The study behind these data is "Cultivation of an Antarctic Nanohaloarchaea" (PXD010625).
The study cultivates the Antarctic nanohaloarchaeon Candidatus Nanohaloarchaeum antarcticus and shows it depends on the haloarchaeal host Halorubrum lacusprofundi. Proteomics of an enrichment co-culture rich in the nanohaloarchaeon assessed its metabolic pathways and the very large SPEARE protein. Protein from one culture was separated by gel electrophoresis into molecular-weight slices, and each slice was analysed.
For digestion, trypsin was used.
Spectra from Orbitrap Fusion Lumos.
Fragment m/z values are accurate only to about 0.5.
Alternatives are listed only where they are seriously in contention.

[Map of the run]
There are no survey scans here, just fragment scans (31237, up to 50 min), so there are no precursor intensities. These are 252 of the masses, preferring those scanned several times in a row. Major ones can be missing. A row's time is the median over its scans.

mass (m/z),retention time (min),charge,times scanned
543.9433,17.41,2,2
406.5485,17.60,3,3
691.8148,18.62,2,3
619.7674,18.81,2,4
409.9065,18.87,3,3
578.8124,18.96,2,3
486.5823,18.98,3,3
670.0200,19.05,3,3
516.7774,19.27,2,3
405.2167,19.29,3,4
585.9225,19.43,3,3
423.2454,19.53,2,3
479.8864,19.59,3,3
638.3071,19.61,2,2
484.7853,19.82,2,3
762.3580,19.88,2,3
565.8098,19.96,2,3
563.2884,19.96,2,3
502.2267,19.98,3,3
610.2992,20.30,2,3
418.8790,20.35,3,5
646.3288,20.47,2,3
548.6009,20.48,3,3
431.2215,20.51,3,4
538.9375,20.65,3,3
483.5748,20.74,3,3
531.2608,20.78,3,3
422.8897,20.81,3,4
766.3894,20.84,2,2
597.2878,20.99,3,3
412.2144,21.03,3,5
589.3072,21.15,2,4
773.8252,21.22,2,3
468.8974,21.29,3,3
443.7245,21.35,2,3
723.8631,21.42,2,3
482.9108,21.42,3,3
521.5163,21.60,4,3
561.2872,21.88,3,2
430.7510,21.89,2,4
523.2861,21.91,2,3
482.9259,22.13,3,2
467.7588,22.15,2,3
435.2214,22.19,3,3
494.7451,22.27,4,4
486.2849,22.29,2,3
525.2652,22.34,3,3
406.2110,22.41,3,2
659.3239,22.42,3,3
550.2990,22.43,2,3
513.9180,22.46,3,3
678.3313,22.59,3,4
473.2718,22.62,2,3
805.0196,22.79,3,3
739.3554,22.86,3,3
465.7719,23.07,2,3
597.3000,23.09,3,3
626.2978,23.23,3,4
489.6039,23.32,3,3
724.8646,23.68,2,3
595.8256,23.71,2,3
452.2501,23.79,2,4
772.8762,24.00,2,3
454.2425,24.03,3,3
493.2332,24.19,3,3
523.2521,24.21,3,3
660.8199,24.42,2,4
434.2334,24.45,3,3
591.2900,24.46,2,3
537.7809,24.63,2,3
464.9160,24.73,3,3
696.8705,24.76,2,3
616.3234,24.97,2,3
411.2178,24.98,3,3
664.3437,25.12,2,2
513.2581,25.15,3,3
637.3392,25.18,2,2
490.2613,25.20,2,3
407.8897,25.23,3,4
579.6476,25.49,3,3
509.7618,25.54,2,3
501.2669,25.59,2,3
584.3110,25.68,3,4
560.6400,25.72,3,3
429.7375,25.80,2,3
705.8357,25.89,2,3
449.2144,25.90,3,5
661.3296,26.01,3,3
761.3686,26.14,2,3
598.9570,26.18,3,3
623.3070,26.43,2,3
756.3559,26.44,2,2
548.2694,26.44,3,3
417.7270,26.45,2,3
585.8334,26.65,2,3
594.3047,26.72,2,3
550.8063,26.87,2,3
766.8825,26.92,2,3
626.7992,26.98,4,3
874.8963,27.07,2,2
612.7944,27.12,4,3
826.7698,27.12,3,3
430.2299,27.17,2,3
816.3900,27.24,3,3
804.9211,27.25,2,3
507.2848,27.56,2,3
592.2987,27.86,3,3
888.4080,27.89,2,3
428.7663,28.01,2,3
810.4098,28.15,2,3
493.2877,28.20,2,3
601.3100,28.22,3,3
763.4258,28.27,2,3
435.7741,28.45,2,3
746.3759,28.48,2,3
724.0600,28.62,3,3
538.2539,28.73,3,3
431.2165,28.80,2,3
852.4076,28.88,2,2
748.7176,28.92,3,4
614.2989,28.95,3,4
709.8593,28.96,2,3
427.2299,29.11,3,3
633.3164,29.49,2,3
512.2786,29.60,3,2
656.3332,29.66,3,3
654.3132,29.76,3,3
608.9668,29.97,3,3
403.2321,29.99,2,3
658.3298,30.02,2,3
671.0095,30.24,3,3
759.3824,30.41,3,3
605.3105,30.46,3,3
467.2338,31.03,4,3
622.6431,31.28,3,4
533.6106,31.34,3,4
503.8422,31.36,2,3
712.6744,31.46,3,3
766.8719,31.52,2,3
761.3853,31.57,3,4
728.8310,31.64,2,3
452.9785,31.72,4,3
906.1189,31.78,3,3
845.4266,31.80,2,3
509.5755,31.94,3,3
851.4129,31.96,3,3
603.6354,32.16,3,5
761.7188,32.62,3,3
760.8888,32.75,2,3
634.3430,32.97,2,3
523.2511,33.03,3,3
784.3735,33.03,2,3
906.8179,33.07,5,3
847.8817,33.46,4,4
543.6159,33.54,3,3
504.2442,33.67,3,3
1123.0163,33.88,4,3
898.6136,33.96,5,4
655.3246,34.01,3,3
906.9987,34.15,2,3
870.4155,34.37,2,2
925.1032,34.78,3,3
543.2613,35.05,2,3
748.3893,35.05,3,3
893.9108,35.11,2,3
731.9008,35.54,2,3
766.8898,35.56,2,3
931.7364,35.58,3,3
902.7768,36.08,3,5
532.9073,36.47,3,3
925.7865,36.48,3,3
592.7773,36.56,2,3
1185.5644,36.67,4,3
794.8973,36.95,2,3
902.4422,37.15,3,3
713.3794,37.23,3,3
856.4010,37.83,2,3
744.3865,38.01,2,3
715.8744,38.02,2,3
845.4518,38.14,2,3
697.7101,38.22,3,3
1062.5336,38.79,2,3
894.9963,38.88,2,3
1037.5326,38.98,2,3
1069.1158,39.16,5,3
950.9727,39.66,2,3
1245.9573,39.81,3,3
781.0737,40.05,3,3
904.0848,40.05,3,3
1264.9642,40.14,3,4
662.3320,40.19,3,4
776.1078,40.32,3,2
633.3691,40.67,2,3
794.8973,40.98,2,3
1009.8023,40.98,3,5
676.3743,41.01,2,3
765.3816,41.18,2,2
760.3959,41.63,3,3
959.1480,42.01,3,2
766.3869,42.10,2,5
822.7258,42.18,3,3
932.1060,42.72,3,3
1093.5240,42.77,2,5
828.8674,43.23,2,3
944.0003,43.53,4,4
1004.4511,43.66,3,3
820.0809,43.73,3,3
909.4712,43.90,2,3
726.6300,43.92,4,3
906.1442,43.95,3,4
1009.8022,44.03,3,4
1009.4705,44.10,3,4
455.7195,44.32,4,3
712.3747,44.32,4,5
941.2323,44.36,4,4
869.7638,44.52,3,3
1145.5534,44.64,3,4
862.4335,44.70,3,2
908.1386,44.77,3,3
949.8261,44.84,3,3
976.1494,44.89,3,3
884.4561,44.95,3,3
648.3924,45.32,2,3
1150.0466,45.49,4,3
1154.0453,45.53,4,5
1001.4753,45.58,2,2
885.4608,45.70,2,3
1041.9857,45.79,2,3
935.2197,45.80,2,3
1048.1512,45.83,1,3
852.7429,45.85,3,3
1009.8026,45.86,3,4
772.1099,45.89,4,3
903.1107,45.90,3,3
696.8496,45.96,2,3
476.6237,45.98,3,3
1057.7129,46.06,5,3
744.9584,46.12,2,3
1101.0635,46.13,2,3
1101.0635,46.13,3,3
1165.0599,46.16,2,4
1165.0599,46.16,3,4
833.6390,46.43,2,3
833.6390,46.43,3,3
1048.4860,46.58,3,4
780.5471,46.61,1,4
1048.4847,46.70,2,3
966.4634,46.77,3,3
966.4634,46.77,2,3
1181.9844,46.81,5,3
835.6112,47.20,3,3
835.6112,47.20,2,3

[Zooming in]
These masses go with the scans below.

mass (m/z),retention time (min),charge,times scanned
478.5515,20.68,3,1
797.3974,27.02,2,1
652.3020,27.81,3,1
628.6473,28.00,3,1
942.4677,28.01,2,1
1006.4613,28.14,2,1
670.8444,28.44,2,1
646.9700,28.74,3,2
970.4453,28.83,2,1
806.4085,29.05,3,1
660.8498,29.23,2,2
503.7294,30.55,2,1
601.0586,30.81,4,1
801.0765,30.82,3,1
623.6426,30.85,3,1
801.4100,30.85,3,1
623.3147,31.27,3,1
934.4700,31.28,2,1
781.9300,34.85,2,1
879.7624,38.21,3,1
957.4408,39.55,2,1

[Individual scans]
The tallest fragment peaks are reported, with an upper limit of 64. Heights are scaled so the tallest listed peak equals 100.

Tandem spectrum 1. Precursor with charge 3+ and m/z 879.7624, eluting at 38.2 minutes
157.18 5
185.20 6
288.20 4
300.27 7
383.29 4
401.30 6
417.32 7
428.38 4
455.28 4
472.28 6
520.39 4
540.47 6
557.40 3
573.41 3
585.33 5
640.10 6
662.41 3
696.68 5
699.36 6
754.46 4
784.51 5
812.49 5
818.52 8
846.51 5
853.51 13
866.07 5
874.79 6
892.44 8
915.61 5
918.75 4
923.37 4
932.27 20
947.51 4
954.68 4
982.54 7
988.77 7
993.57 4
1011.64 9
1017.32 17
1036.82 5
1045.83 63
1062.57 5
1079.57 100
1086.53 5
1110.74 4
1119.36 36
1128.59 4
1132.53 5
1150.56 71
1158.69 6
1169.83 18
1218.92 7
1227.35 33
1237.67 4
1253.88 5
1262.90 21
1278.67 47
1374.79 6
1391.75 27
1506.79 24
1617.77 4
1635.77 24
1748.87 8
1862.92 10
Ion assignments:
mz,ion
185.20,b2
300.27,b3
383.29,b4-H2O
401.30,b4
417.32,y3
557.40,b11-H2O++
640.10,y10++
662.41,b7
853.51,y6
866.07,y14-H2O++
932.27,y15++
982.54,y7
988.77,y16++
1017.32,y17++
1045.83,y18++
1062.57,y8-NH3
1079.57,y8
1119.36,y19++
1132.53,y9-H2O
1150.56,y9
1158.69,b21-H2O++
1169.83,y20++
1227.35,y21++
1262.90,y22++
1278.67,y10
1374.79,y11-NH3
1391.75,y11
1506.79,y12
1617.77,y13-H2O
1635.77,y13
1748.87,y14
1862.92,y15
Sequence: IADTFGGINLEDIKAPEC(cam)FEIER (90%)

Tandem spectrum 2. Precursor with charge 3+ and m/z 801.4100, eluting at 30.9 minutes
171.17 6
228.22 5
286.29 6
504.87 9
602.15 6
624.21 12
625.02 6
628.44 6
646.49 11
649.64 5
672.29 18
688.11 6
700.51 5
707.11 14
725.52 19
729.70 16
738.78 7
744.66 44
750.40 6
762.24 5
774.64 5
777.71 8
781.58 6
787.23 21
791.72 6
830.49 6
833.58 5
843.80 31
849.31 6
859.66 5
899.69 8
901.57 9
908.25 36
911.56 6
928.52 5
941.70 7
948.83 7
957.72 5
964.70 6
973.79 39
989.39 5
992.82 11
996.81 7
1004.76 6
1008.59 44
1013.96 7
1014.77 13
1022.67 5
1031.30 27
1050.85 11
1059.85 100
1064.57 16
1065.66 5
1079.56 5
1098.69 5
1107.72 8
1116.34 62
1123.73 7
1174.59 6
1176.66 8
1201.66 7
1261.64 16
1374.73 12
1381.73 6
Ion assignments:
mz,ion
171.17,b2
602.15,y5
628.44,b12-H2O++
672.29,y11++
707.11,y18+++
729.70,y12++
744.66,y19+++
787.23,y13++
843.80,y14++
908.25,y15++
973.79,y16++
1014.77,y8
1031.30,y17++
1050.85,y18-H2O++ or y18-NH3++
1059.85,y18++
1116.34,y19++
Sequence: AVLGDMELDDTLNKRQEINAR at M+1 (95%)

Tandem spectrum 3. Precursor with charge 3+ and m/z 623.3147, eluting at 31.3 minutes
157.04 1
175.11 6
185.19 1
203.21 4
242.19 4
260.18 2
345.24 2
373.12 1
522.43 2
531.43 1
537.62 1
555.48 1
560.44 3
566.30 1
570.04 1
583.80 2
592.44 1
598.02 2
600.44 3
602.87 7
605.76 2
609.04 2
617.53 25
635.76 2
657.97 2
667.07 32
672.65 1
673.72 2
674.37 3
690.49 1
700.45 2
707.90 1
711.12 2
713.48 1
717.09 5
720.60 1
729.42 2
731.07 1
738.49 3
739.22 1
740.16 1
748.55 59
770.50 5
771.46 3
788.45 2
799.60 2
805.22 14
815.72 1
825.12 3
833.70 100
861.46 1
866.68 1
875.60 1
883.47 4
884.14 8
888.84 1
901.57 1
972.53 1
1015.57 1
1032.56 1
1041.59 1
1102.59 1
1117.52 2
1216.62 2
Ion assignments:
mz,ion
203.21,b2
242.19,b3-H2O
260.18,b3
560.44,y10++
667.07,y12++
748.55,y13++
770.50,y7-H2O
805.22,y14++
833.70,y15++
883.47,y8-H2O
884.14,y16++
Sequence: TTGLYVNSMLAGEEARR (99%)

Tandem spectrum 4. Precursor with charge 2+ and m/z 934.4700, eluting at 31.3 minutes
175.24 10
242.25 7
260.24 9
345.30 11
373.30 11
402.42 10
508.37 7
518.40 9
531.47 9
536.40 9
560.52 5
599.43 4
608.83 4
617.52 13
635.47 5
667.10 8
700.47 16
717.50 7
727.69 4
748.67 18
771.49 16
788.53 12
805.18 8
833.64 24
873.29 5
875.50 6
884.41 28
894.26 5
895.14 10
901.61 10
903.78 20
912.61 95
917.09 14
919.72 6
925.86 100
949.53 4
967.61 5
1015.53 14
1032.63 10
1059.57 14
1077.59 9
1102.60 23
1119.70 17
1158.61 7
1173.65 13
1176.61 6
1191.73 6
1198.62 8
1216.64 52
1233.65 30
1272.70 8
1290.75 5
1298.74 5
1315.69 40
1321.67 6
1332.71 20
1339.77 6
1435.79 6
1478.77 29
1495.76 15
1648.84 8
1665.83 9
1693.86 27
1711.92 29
Same neutral mass as scan 3, at another charge and at about the same time. Shared peaks include scan 3's b3, y10++, y12++, y13++, y14++ and y15++.
Ion assignments:
mz,ion
175.24,y1 or a2
242.25,b3-H2O
260.24,b3
345.30,a4
373.30,b4
402.42,y3
508.37,a5
518.40,b5-H2O
531.47,y4
536.40,b5
560.52,y10++
617.52,y11++ or b6-H2O
635.47,b6
667.10,y12++
700.47,y6-NH3
717.50,y6
748.67,y13++
771.49,y7-NH3
788.53,y7
805.18,y14++
833.64,y15++
884.41,y8-NH3 or y16++
901.61,y8
925.86,p-H2O++
949.53,b9-H2O
967.61,b9
1015.53,y9-NH3
1032.63,y9
1102.60,y10-NH3
1119.70,y10
1191.73,b12-NH3
1216.64,y11-NH3
1233.65,y11
1315.69,y12-NH3
1332.71,y12
1478.77,y13-NH3
1495.76,y13
1648.84,y15-NH3
1665.83,y15
1693.86,b16
Sequence: TTGLYVNSMLAGEEARR (99%)

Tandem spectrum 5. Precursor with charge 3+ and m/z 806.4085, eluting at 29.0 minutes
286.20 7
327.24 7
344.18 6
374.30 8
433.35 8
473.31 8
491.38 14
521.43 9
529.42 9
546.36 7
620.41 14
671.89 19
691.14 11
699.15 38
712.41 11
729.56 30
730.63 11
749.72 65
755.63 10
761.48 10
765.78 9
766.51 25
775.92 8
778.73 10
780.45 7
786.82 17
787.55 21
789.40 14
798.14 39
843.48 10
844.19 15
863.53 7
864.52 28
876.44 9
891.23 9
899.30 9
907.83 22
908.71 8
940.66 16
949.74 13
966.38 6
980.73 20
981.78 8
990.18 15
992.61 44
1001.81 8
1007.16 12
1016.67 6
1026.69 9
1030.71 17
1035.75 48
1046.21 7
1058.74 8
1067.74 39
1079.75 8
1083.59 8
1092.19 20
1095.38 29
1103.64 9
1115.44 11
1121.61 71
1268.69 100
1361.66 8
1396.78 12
Ion assignments:
mz,ion
473.31,y4
529.42,b10-H2O++
671.89,y11++
712.41,y6-H2O or y18+++
729.56,y12++
749.72,y19+++
766.51,b14++
786.82,y13++
843.48,y14++
907.83,y15++
1058.74,y18-H2O++
1067.74,y18++
Sequence: AVLGDM(ox)ELDDTLNKRQEINAR (99%)

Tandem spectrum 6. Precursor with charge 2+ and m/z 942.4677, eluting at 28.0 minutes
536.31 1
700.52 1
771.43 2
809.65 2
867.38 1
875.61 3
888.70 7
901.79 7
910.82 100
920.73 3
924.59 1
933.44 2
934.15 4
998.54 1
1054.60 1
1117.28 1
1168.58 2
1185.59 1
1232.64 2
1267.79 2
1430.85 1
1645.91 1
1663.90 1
Ion assignments:
mz,ion
536.31,b5
933.44,p-H2O++
Sequence: TTGLYVNSM(ox)LAGEEARR (60%)

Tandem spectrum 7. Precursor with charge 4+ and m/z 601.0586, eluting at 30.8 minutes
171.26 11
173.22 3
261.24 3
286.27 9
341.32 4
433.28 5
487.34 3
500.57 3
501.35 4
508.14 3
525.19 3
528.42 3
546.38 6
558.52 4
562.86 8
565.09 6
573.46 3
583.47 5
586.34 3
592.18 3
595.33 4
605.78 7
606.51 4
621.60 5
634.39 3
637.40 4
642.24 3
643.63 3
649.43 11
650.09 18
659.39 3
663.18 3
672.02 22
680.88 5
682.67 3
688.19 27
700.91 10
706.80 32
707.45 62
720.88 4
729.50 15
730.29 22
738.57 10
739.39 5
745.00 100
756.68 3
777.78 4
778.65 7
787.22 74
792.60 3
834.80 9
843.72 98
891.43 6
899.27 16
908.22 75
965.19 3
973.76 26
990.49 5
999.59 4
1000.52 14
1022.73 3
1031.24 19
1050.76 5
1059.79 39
Compared with scan 5, this peptide measures about 16.00 Da lighter. The peaks in common include that scan's y11++, y12++, y13++, y14++ and y15++. Shifted by that mass, divided by the ion's charge: scan 5's y18++ to 1059.79.
Ion assignments:
mz,ion
171.26,b2
341.32,b4
621.60,y10++
637.40,b12++
649.43,y16+++
672.02,y11++
700.91,y18-H2O+++
706.80,y18+++
729.50,y12++
787.22,y13++
834.80,y14-H2O++
843.72,y14++
899.27,y15-H2O++
908.22,y15++
973.76,y16++
1031.24,y17++
1059.79,y18++
Sequence: AVLGDMELDDTLNKRQEINAR (99%)

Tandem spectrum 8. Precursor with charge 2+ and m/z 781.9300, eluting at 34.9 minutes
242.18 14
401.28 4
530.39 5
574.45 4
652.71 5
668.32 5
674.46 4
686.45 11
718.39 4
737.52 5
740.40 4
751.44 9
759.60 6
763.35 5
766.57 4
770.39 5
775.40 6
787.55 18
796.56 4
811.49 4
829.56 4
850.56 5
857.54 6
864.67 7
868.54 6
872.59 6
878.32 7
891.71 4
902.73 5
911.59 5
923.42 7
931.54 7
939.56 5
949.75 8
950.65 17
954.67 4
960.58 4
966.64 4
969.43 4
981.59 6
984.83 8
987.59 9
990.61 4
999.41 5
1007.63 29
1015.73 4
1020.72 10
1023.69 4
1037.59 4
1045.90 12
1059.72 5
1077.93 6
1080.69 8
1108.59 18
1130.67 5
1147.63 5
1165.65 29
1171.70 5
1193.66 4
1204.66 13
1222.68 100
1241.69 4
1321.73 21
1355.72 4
Ion assignments:
mz,ion
242.18,b3
401.28,y3
530.39,y4
686.45,y6
770.39,y7-NH3
787.55,y7
950.65,y8
990.61,y9-NH3
1007.63,y9
1108.59,y10
1147.63,y11-H2O
1165.65,y11
1204.66,y12-H2O
1222.68,y12
1321.73,y13
Sequence: AGIVGGTGYTGVELLR (99%)

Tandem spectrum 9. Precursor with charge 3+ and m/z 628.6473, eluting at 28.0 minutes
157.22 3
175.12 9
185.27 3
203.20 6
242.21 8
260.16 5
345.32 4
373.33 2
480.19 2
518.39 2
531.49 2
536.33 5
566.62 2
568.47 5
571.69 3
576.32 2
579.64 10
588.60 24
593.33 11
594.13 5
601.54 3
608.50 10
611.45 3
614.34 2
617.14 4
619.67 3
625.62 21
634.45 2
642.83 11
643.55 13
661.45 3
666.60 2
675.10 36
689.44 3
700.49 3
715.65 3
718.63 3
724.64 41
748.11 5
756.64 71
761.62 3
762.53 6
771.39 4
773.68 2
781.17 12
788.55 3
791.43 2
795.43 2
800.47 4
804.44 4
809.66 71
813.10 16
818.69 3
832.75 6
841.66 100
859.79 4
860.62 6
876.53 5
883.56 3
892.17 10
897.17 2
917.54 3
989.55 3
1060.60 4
Relative to scan 4, this peptide measures about 15.99 Da heavier. Shared peaks include scan 4's b3, b4, b5, y4 and y7. Shifted by that mass, divided by the ion's charge: scan 4's y10++ to 568.47, y12++ to 675.10, y13++ to 756.64, y14++ to 813.10, y15++ to 841.66.
Ion assignments:
mz,ion
175.12,y1
203.20,b2
242.21,b3-H2O
260.16,b3
373.33,b4
518.39,b5-H2O
531.49,y4
536.33,b5
568.47,y10++
625.62,y11++
643.55,y5-NH3
675.10,y12++
756.64,y13++
771.39,y7-NH3
788.55,y7
813.10,y14++
841.66,y15++
892.17,y16++
Sequence: TTGLYVNSM(ox)LAGEEARR (99%)

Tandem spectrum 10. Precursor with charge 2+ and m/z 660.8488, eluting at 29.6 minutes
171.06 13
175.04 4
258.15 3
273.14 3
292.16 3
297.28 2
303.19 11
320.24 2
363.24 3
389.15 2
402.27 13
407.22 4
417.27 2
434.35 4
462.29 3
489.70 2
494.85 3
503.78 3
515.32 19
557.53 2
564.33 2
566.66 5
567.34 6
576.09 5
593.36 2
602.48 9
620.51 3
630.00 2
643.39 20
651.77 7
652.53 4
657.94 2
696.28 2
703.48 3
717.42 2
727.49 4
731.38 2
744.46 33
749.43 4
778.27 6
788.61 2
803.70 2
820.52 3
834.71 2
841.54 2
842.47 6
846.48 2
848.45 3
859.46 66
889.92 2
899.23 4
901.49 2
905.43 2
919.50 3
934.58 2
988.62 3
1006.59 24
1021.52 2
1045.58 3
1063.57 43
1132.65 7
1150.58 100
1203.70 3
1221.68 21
Ion assignments:
mz,ion
171.06,b2
175.04,y1
258.15,b3
303.19,y2
402.27,y3
434.35,a5
462.29,b5
503.78,y8++
515.32,y4
602.48,y11-H2O++
643.39,y5
727.49,y6-NH3
744.46,y6
841.54,y7-H2O
842.47,y7-NH3
859.46,y7
901.49,b9-H2O
919.50,b9
988.62,y8-H2O
1006.59,y8
1045.58,y9-H2O
1063.57,y9
1132.65,y10-H2O
1150.58,y10
1203.70,y11-H2O
1221.68,y11
Sequence: VASGFDTQLVQR (99%)

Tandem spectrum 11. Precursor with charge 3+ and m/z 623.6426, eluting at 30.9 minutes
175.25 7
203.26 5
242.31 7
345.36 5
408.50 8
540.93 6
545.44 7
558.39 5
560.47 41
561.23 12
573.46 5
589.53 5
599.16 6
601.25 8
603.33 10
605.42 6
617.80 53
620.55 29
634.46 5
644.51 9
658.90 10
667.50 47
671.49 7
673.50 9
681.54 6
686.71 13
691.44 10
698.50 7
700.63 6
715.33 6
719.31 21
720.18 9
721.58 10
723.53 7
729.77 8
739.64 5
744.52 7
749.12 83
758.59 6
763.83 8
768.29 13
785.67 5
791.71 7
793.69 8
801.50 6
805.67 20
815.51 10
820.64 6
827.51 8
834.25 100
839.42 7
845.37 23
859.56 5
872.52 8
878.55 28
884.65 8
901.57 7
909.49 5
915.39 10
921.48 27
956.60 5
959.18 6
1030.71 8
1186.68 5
Ion assignments: nothing assigned
Sequence: no confident match

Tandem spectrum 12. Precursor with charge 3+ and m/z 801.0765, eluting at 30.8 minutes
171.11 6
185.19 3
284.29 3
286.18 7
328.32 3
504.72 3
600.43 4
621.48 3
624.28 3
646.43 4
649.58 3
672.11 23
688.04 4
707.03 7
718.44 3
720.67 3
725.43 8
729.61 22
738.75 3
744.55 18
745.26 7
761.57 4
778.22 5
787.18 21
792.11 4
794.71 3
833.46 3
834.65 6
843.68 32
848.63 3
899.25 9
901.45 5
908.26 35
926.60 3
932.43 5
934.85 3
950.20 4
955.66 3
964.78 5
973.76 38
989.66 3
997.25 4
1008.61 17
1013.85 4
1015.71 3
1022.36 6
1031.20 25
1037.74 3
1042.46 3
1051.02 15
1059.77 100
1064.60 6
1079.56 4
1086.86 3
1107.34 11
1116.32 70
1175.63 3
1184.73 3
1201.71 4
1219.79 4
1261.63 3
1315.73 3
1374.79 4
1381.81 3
Same neutral mass as scan 7, at another charge and at about the same time. The peaks in common include scan 7's y11++, y12++, y13++, y14++, y15++, y16++, y17++ and y18++.
Ion assignments:
mz,ion
171.11,b2
284.29,b3
621.48,y10++
672.11,y11++
729.61,y12++
744.55,y19+++
787.18,y13++
843.68,y14++
899.25,y15-H2O++
908.26,y15++
973.76,y16++
1031.20,y17++
1059.77,y18++
1107.34,y19-H2O++
1116.32,y19++
Sequence: AVLGDMELDDTLNKRQEINAR (99%)

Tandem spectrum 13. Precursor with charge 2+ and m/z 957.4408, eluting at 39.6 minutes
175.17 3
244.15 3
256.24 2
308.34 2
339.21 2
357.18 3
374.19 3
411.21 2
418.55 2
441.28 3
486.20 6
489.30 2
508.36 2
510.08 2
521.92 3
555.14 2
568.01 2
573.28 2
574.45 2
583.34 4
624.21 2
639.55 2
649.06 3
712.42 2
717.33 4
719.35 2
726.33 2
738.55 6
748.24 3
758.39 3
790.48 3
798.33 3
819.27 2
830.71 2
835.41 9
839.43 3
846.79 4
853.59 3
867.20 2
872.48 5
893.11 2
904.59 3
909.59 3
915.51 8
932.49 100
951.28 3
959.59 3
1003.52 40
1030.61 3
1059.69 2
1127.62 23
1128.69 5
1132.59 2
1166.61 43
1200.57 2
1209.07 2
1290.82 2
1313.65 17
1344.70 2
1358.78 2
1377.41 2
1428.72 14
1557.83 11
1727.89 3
Ion assignments:
mz,ion
175.17,y1
244.15,b2
339.21,b3-H2O
486.20,b4
573.28,a5
583.34,b5-H2O
738.55,y6
748.24,b6
835.41,y7
915.51,y8-NH3
932.49,y8
1003.52,y9
1166.61,y10
1313.65,y11
1428.72,y12
1557.83,y13
1727.89,y15
Sequence: WGLEDFYAPPSEFAER (99%)

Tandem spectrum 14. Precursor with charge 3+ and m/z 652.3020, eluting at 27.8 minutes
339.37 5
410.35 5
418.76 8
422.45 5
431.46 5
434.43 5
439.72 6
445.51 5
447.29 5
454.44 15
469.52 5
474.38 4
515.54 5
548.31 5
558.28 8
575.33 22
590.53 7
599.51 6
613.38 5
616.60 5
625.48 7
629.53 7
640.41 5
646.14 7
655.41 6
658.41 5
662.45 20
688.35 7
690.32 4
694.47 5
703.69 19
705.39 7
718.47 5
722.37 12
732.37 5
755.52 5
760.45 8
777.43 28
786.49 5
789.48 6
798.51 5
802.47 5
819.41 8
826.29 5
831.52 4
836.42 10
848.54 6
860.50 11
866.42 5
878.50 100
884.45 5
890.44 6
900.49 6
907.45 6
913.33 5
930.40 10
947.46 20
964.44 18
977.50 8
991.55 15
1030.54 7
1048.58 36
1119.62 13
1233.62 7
Ion assignments:
mz,ion
418.76,b7++
434.43,y4
447.29,b4
454.44,b8++
548.31,y5
558.28,b5-NH3
575.33,b5
662.45,y6
722.37,b6
760.45,y7-NH3
777.43,y7
819.41,b7-NH3
836.42,b7
878.50,y8
890.44,b8-NH3
907.45,b8
947.46,b9-NH3
964.44,b9
991.55,y9
1030.54,y10-H2O
1048.58,y10
1119.62,y11
1233.62,y12
Sequence: M(ox)ANNQFNAGITDNNSLSK (99%)

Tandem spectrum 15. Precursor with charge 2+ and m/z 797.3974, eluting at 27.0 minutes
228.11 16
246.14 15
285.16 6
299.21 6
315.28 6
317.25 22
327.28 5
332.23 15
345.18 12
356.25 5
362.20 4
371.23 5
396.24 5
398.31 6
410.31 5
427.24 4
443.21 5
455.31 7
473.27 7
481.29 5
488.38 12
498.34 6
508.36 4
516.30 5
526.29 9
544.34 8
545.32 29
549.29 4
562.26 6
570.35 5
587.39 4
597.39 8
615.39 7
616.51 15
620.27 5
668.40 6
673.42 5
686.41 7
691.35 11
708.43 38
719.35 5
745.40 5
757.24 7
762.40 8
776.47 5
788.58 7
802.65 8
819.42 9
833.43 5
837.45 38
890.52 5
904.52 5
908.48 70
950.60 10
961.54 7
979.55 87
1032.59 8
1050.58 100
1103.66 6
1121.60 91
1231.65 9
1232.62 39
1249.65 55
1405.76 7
Ion assignments:
mz,ion
228.11,b3-H2O
246.14,b3
315.28,y3-NH3
317.25,a4
327.28,b4-H2O
332.23,y3
345.18,b4
455.31,b5-H2O
473.27,b5
488.38,y5
516.30,a6
526.29,b6-H2O
544.34,b6
545.32,y6
587.39,a7
597.39,b7-H2O
615.39,b7
616.51,y13-H2O++
668.40,b8-H2O
686.41,b8
691.35,y7-NH3
708.43,y7
788.58,p-H2O++
819.42,y8-H2O
837.45,y8
890.52,y9-H2O
908.48,y9
961.54,y10-H2O
979.55,y10
1050.58,y11
1103.66,y12-H2O
1121.60,y12
1231.65,y13-H2O
1232.62,y13-NH3
1249.65,y13
1405.76,y15
Sequence: TSGVQAAAAEYGGVNAK (99%)

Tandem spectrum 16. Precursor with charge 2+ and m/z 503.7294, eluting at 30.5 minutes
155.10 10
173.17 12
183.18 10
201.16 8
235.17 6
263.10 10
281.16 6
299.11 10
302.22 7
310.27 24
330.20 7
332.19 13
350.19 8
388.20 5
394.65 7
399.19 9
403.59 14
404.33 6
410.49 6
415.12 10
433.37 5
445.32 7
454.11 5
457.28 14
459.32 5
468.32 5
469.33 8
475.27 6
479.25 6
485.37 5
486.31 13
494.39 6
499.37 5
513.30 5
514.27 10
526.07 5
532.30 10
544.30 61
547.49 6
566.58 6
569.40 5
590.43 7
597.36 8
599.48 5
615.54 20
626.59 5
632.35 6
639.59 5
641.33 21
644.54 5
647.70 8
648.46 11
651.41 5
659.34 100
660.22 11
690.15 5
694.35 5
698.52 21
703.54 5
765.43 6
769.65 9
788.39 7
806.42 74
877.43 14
Ion assignments:
mz,ion
173.17,a2
183.18,b2-H2O
201.16,b2
310.27,y2
457.28,y3
532.30,b5-H2O
544.30,y4
641.33,y5-H2O
659.34,y5
660.22,y5 iso1
788.39,y6-H2O
806.42,y6
877.43,y7
Sequence: EAFDSFYK (99%)

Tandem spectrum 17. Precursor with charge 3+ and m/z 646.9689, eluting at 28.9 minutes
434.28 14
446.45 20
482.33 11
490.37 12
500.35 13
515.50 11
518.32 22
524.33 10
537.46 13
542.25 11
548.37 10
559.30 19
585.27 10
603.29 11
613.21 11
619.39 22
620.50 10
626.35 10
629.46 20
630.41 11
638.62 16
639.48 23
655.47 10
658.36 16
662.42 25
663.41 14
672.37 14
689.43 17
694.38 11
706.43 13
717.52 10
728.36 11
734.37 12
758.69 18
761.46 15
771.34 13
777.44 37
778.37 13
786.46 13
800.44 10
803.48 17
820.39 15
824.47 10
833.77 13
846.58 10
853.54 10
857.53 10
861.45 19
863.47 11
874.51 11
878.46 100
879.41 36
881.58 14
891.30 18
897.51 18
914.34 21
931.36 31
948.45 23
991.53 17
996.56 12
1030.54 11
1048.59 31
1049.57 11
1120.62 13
Against scan 14, the neutral mass is about 16.00 Da lighter. Recurring here: that scan's y4, y5, y6, y7, y8, y9 and y10. Shifted by that mass: scan 14's b5 to 559.30, b6 to 706.43, b7 to 820.39, b9 to 948.45.
Ion assignments:
mz,ion
434.28,y4
542.25,b5-NH3
548.37,y5
559.30,b5
639.48,b12++
662.42,y6
663.41,y6 iso1
706.43,b6
777.44,y7
778.37,y7 iso1
820.39,b7
853.54,b16++
861.45,y8-NH3
863.47,a8
878.46,y8
879.41,y8 iso1
948.45,b9
991.53,y9
1048.59,y10
1049.57,y10 iso1
Sequence: MANNQFNAGITDNNSLSK (99%)

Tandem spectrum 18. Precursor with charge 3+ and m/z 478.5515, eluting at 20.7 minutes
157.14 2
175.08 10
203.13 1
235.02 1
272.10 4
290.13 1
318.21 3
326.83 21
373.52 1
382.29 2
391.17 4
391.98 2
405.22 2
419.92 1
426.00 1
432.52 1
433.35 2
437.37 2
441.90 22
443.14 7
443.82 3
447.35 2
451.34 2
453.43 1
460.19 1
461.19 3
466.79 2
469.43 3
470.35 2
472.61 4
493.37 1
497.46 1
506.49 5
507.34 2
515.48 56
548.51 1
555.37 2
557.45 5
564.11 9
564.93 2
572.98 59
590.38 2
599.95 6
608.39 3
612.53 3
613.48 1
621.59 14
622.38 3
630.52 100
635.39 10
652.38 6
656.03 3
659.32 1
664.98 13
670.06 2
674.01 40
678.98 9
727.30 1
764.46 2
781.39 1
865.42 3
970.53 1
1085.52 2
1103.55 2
Ion assignments:
mz,ion
175.08,y1 or b2
272.10,b3-H2O
326.83,y5++
391.17,y6++
405.22,b4
441.90,y7++
472.61,p-H2O+++
515.48,y8++
564.11,y9-H2O++ or y9-NH3++
572.98,y9++
630.52,y10++ or b11++
635.39,y5-NH3 or b6-H2O
652.38,y5
664.98,y11-H2O++
674.01,y11++
865.42,y7-NH3
1085.52,b10-H2O
Sequence: SSDDFTEPSHRR (99%)

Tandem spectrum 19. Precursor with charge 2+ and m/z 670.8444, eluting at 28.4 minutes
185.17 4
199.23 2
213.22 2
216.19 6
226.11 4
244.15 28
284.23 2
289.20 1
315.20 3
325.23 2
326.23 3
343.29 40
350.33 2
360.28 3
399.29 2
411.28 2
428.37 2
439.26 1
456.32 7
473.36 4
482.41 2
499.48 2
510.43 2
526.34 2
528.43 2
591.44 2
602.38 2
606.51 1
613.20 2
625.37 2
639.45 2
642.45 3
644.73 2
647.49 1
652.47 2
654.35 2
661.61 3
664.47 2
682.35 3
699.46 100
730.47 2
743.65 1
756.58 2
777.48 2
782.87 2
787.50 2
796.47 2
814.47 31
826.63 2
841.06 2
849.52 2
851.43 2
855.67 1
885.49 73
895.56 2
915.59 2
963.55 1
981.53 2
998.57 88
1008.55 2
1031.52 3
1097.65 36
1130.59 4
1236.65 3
Ion assignments:
mz,ion
216.19,a2
226.11,b2-H2O
244.15,b2
315.20,a3
325.23,b3-H2O
326.23,b3-NH3
343.29,b3
360.28,y4
473.36,y5
625.37,b6-NH3
642.45,b6
682.35,y7-NH3
699.46,y7
814.47,y8
885.49,y9
998.57,y10
1097.65,y11
Sequence: NEVIADPEIAGGR (99%)

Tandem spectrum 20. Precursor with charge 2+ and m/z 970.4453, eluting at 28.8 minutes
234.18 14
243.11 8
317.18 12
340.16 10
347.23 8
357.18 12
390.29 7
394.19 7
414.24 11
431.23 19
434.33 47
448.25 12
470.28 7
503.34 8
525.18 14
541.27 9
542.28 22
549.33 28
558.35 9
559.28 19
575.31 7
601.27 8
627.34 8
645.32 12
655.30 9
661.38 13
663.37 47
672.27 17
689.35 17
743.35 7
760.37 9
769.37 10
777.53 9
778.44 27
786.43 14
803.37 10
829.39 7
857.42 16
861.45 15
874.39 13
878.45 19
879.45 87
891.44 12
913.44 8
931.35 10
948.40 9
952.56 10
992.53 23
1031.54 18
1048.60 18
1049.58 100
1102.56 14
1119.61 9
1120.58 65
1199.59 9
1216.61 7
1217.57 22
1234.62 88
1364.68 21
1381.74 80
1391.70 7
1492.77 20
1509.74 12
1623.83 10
Relative to scan 17, this peptide measures about 0.99 Da heavier. The peaks in common include that scan's b5, b9 and y4.
Ion assignments:
mz,ion
234.18,y2
317.18,b3
347.23,y3
414.24,b4-NH3
431.23,b4
434.33,y4
541.27,b5-H2O
542.28,b5-NH3
549.33,y5
559.28,b5
645.32,y6-H2O
663.37,y6
689.35,b6-NH3
760.37,y7-H2O
778.44,y7
803.37,b7-NH3
861.45,y8-H2O
874.39,b8-NH3
879.45,y8
891.44,b8
931.35,b9-NH3
948.40,b9
992.53,y9
1031.54,y10-H2O
1049.58,y10
1102.56,y11-H2O
1120.58,y11
1216.61,y12-H2O
1217.57,y12-NH3
1234.62,y12
1364.68,y13-NH3
1381.74,y13
1391.70,b13
1492.77,y14-NH3
1509.74,y14
1623.83,y15
Sequence: MANNQFNAGITDNN(deam)SLSK (95%)

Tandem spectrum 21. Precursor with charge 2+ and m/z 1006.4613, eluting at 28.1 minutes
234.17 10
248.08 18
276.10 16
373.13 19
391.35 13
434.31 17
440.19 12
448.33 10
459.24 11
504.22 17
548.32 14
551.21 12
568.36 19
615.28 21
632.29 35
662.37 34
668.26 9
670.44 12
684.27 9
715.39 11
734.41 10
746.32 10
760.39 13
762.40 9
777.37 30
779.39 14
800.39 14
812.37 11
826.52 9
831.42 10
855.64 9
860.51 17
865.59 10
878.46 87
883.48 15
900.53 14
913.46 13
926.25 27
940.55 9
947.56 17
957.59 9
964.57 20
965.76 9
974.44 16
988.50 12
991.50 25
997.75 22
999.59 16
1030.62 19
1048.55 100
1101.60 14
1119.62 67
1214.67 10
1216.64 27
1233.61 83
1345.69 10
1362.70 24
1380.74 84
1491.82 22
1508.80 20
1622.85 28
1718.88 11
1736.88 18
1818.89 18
Ion assignments:
mz,ion
234.17,y2
248.08,a2
276.10,b2
373.13,b3-NH3
434.31,y4
504.22,b4
548.32,y5
615.28,b5-NH3
632.29,b5
662.37,y6
760.39,y7-NH3
762.40,b6-NH3
777.37,y7
779.39,b6
878.46,y8
947.56,b8-NH3
964.57,b8
965.76,b8 iso1
991.50,y9
997.75,p-H2O++
1048.55,y10
1101.60,y11-H2O
1119.62,y11
1216.64,y12-NH3
1233.61,y12
1362.70,y13-H2O
1380.74,y13
1508.80,y14
1622.85,y15
1718.88,y16-H2O
1736.88,y16
Sequence: (cam)-M(ox)ANNQFNAGITDNNSLSK (30%)

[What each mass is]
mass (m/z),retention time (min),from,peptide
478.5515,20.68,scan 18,SSDDFTEPSHRR
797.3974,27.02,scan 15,TSGVQAAAAEYGGVNAK
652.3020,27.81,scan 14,M(ox)ANNQFNAGITDNNSLSK
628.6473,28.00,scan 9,TTGLYVNSM(ox)LAGEEARR
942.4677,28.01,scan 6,TTGLYVNSM(ox)LAGEEARR (uncertain)
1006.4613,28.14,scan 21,(cam)-M(ox)ANNQFNAGITDNNSLSK (only a guess)
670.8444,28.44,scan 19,NEVIADPEIAGGR
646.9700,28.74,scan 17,MANNQFNAGITDNNSLSK
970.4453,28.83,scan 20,MANNQFNAGITDNN(deam)SLSK
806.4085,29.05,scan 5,AVLGDM(ox)ELDDTLNKRQEINAR
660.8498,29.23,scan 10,VASGFDTQLVQR
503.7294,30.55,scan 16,EAFDSFYK
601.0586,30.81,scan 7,AVLGDMELDDTLNKRQEINAR
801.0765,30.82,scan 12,AVLGDMELDDTLNKRQEINAR
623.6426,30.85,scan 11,unknown
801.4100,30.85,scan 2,AVLGDMELDDTLNKRQEINAR at M+1
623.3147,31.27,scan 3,TTGLYVNSMLAGEEARR
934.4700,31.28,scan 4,TTGLYVNSMLAGEEARR
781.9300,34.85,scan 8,AGIVGGTGYTGVELLR
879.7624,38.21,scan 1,IADTFGGINLEDIKAPEC(cam)FEIER
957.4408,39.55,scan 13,WGLEDFYAPPSEFAER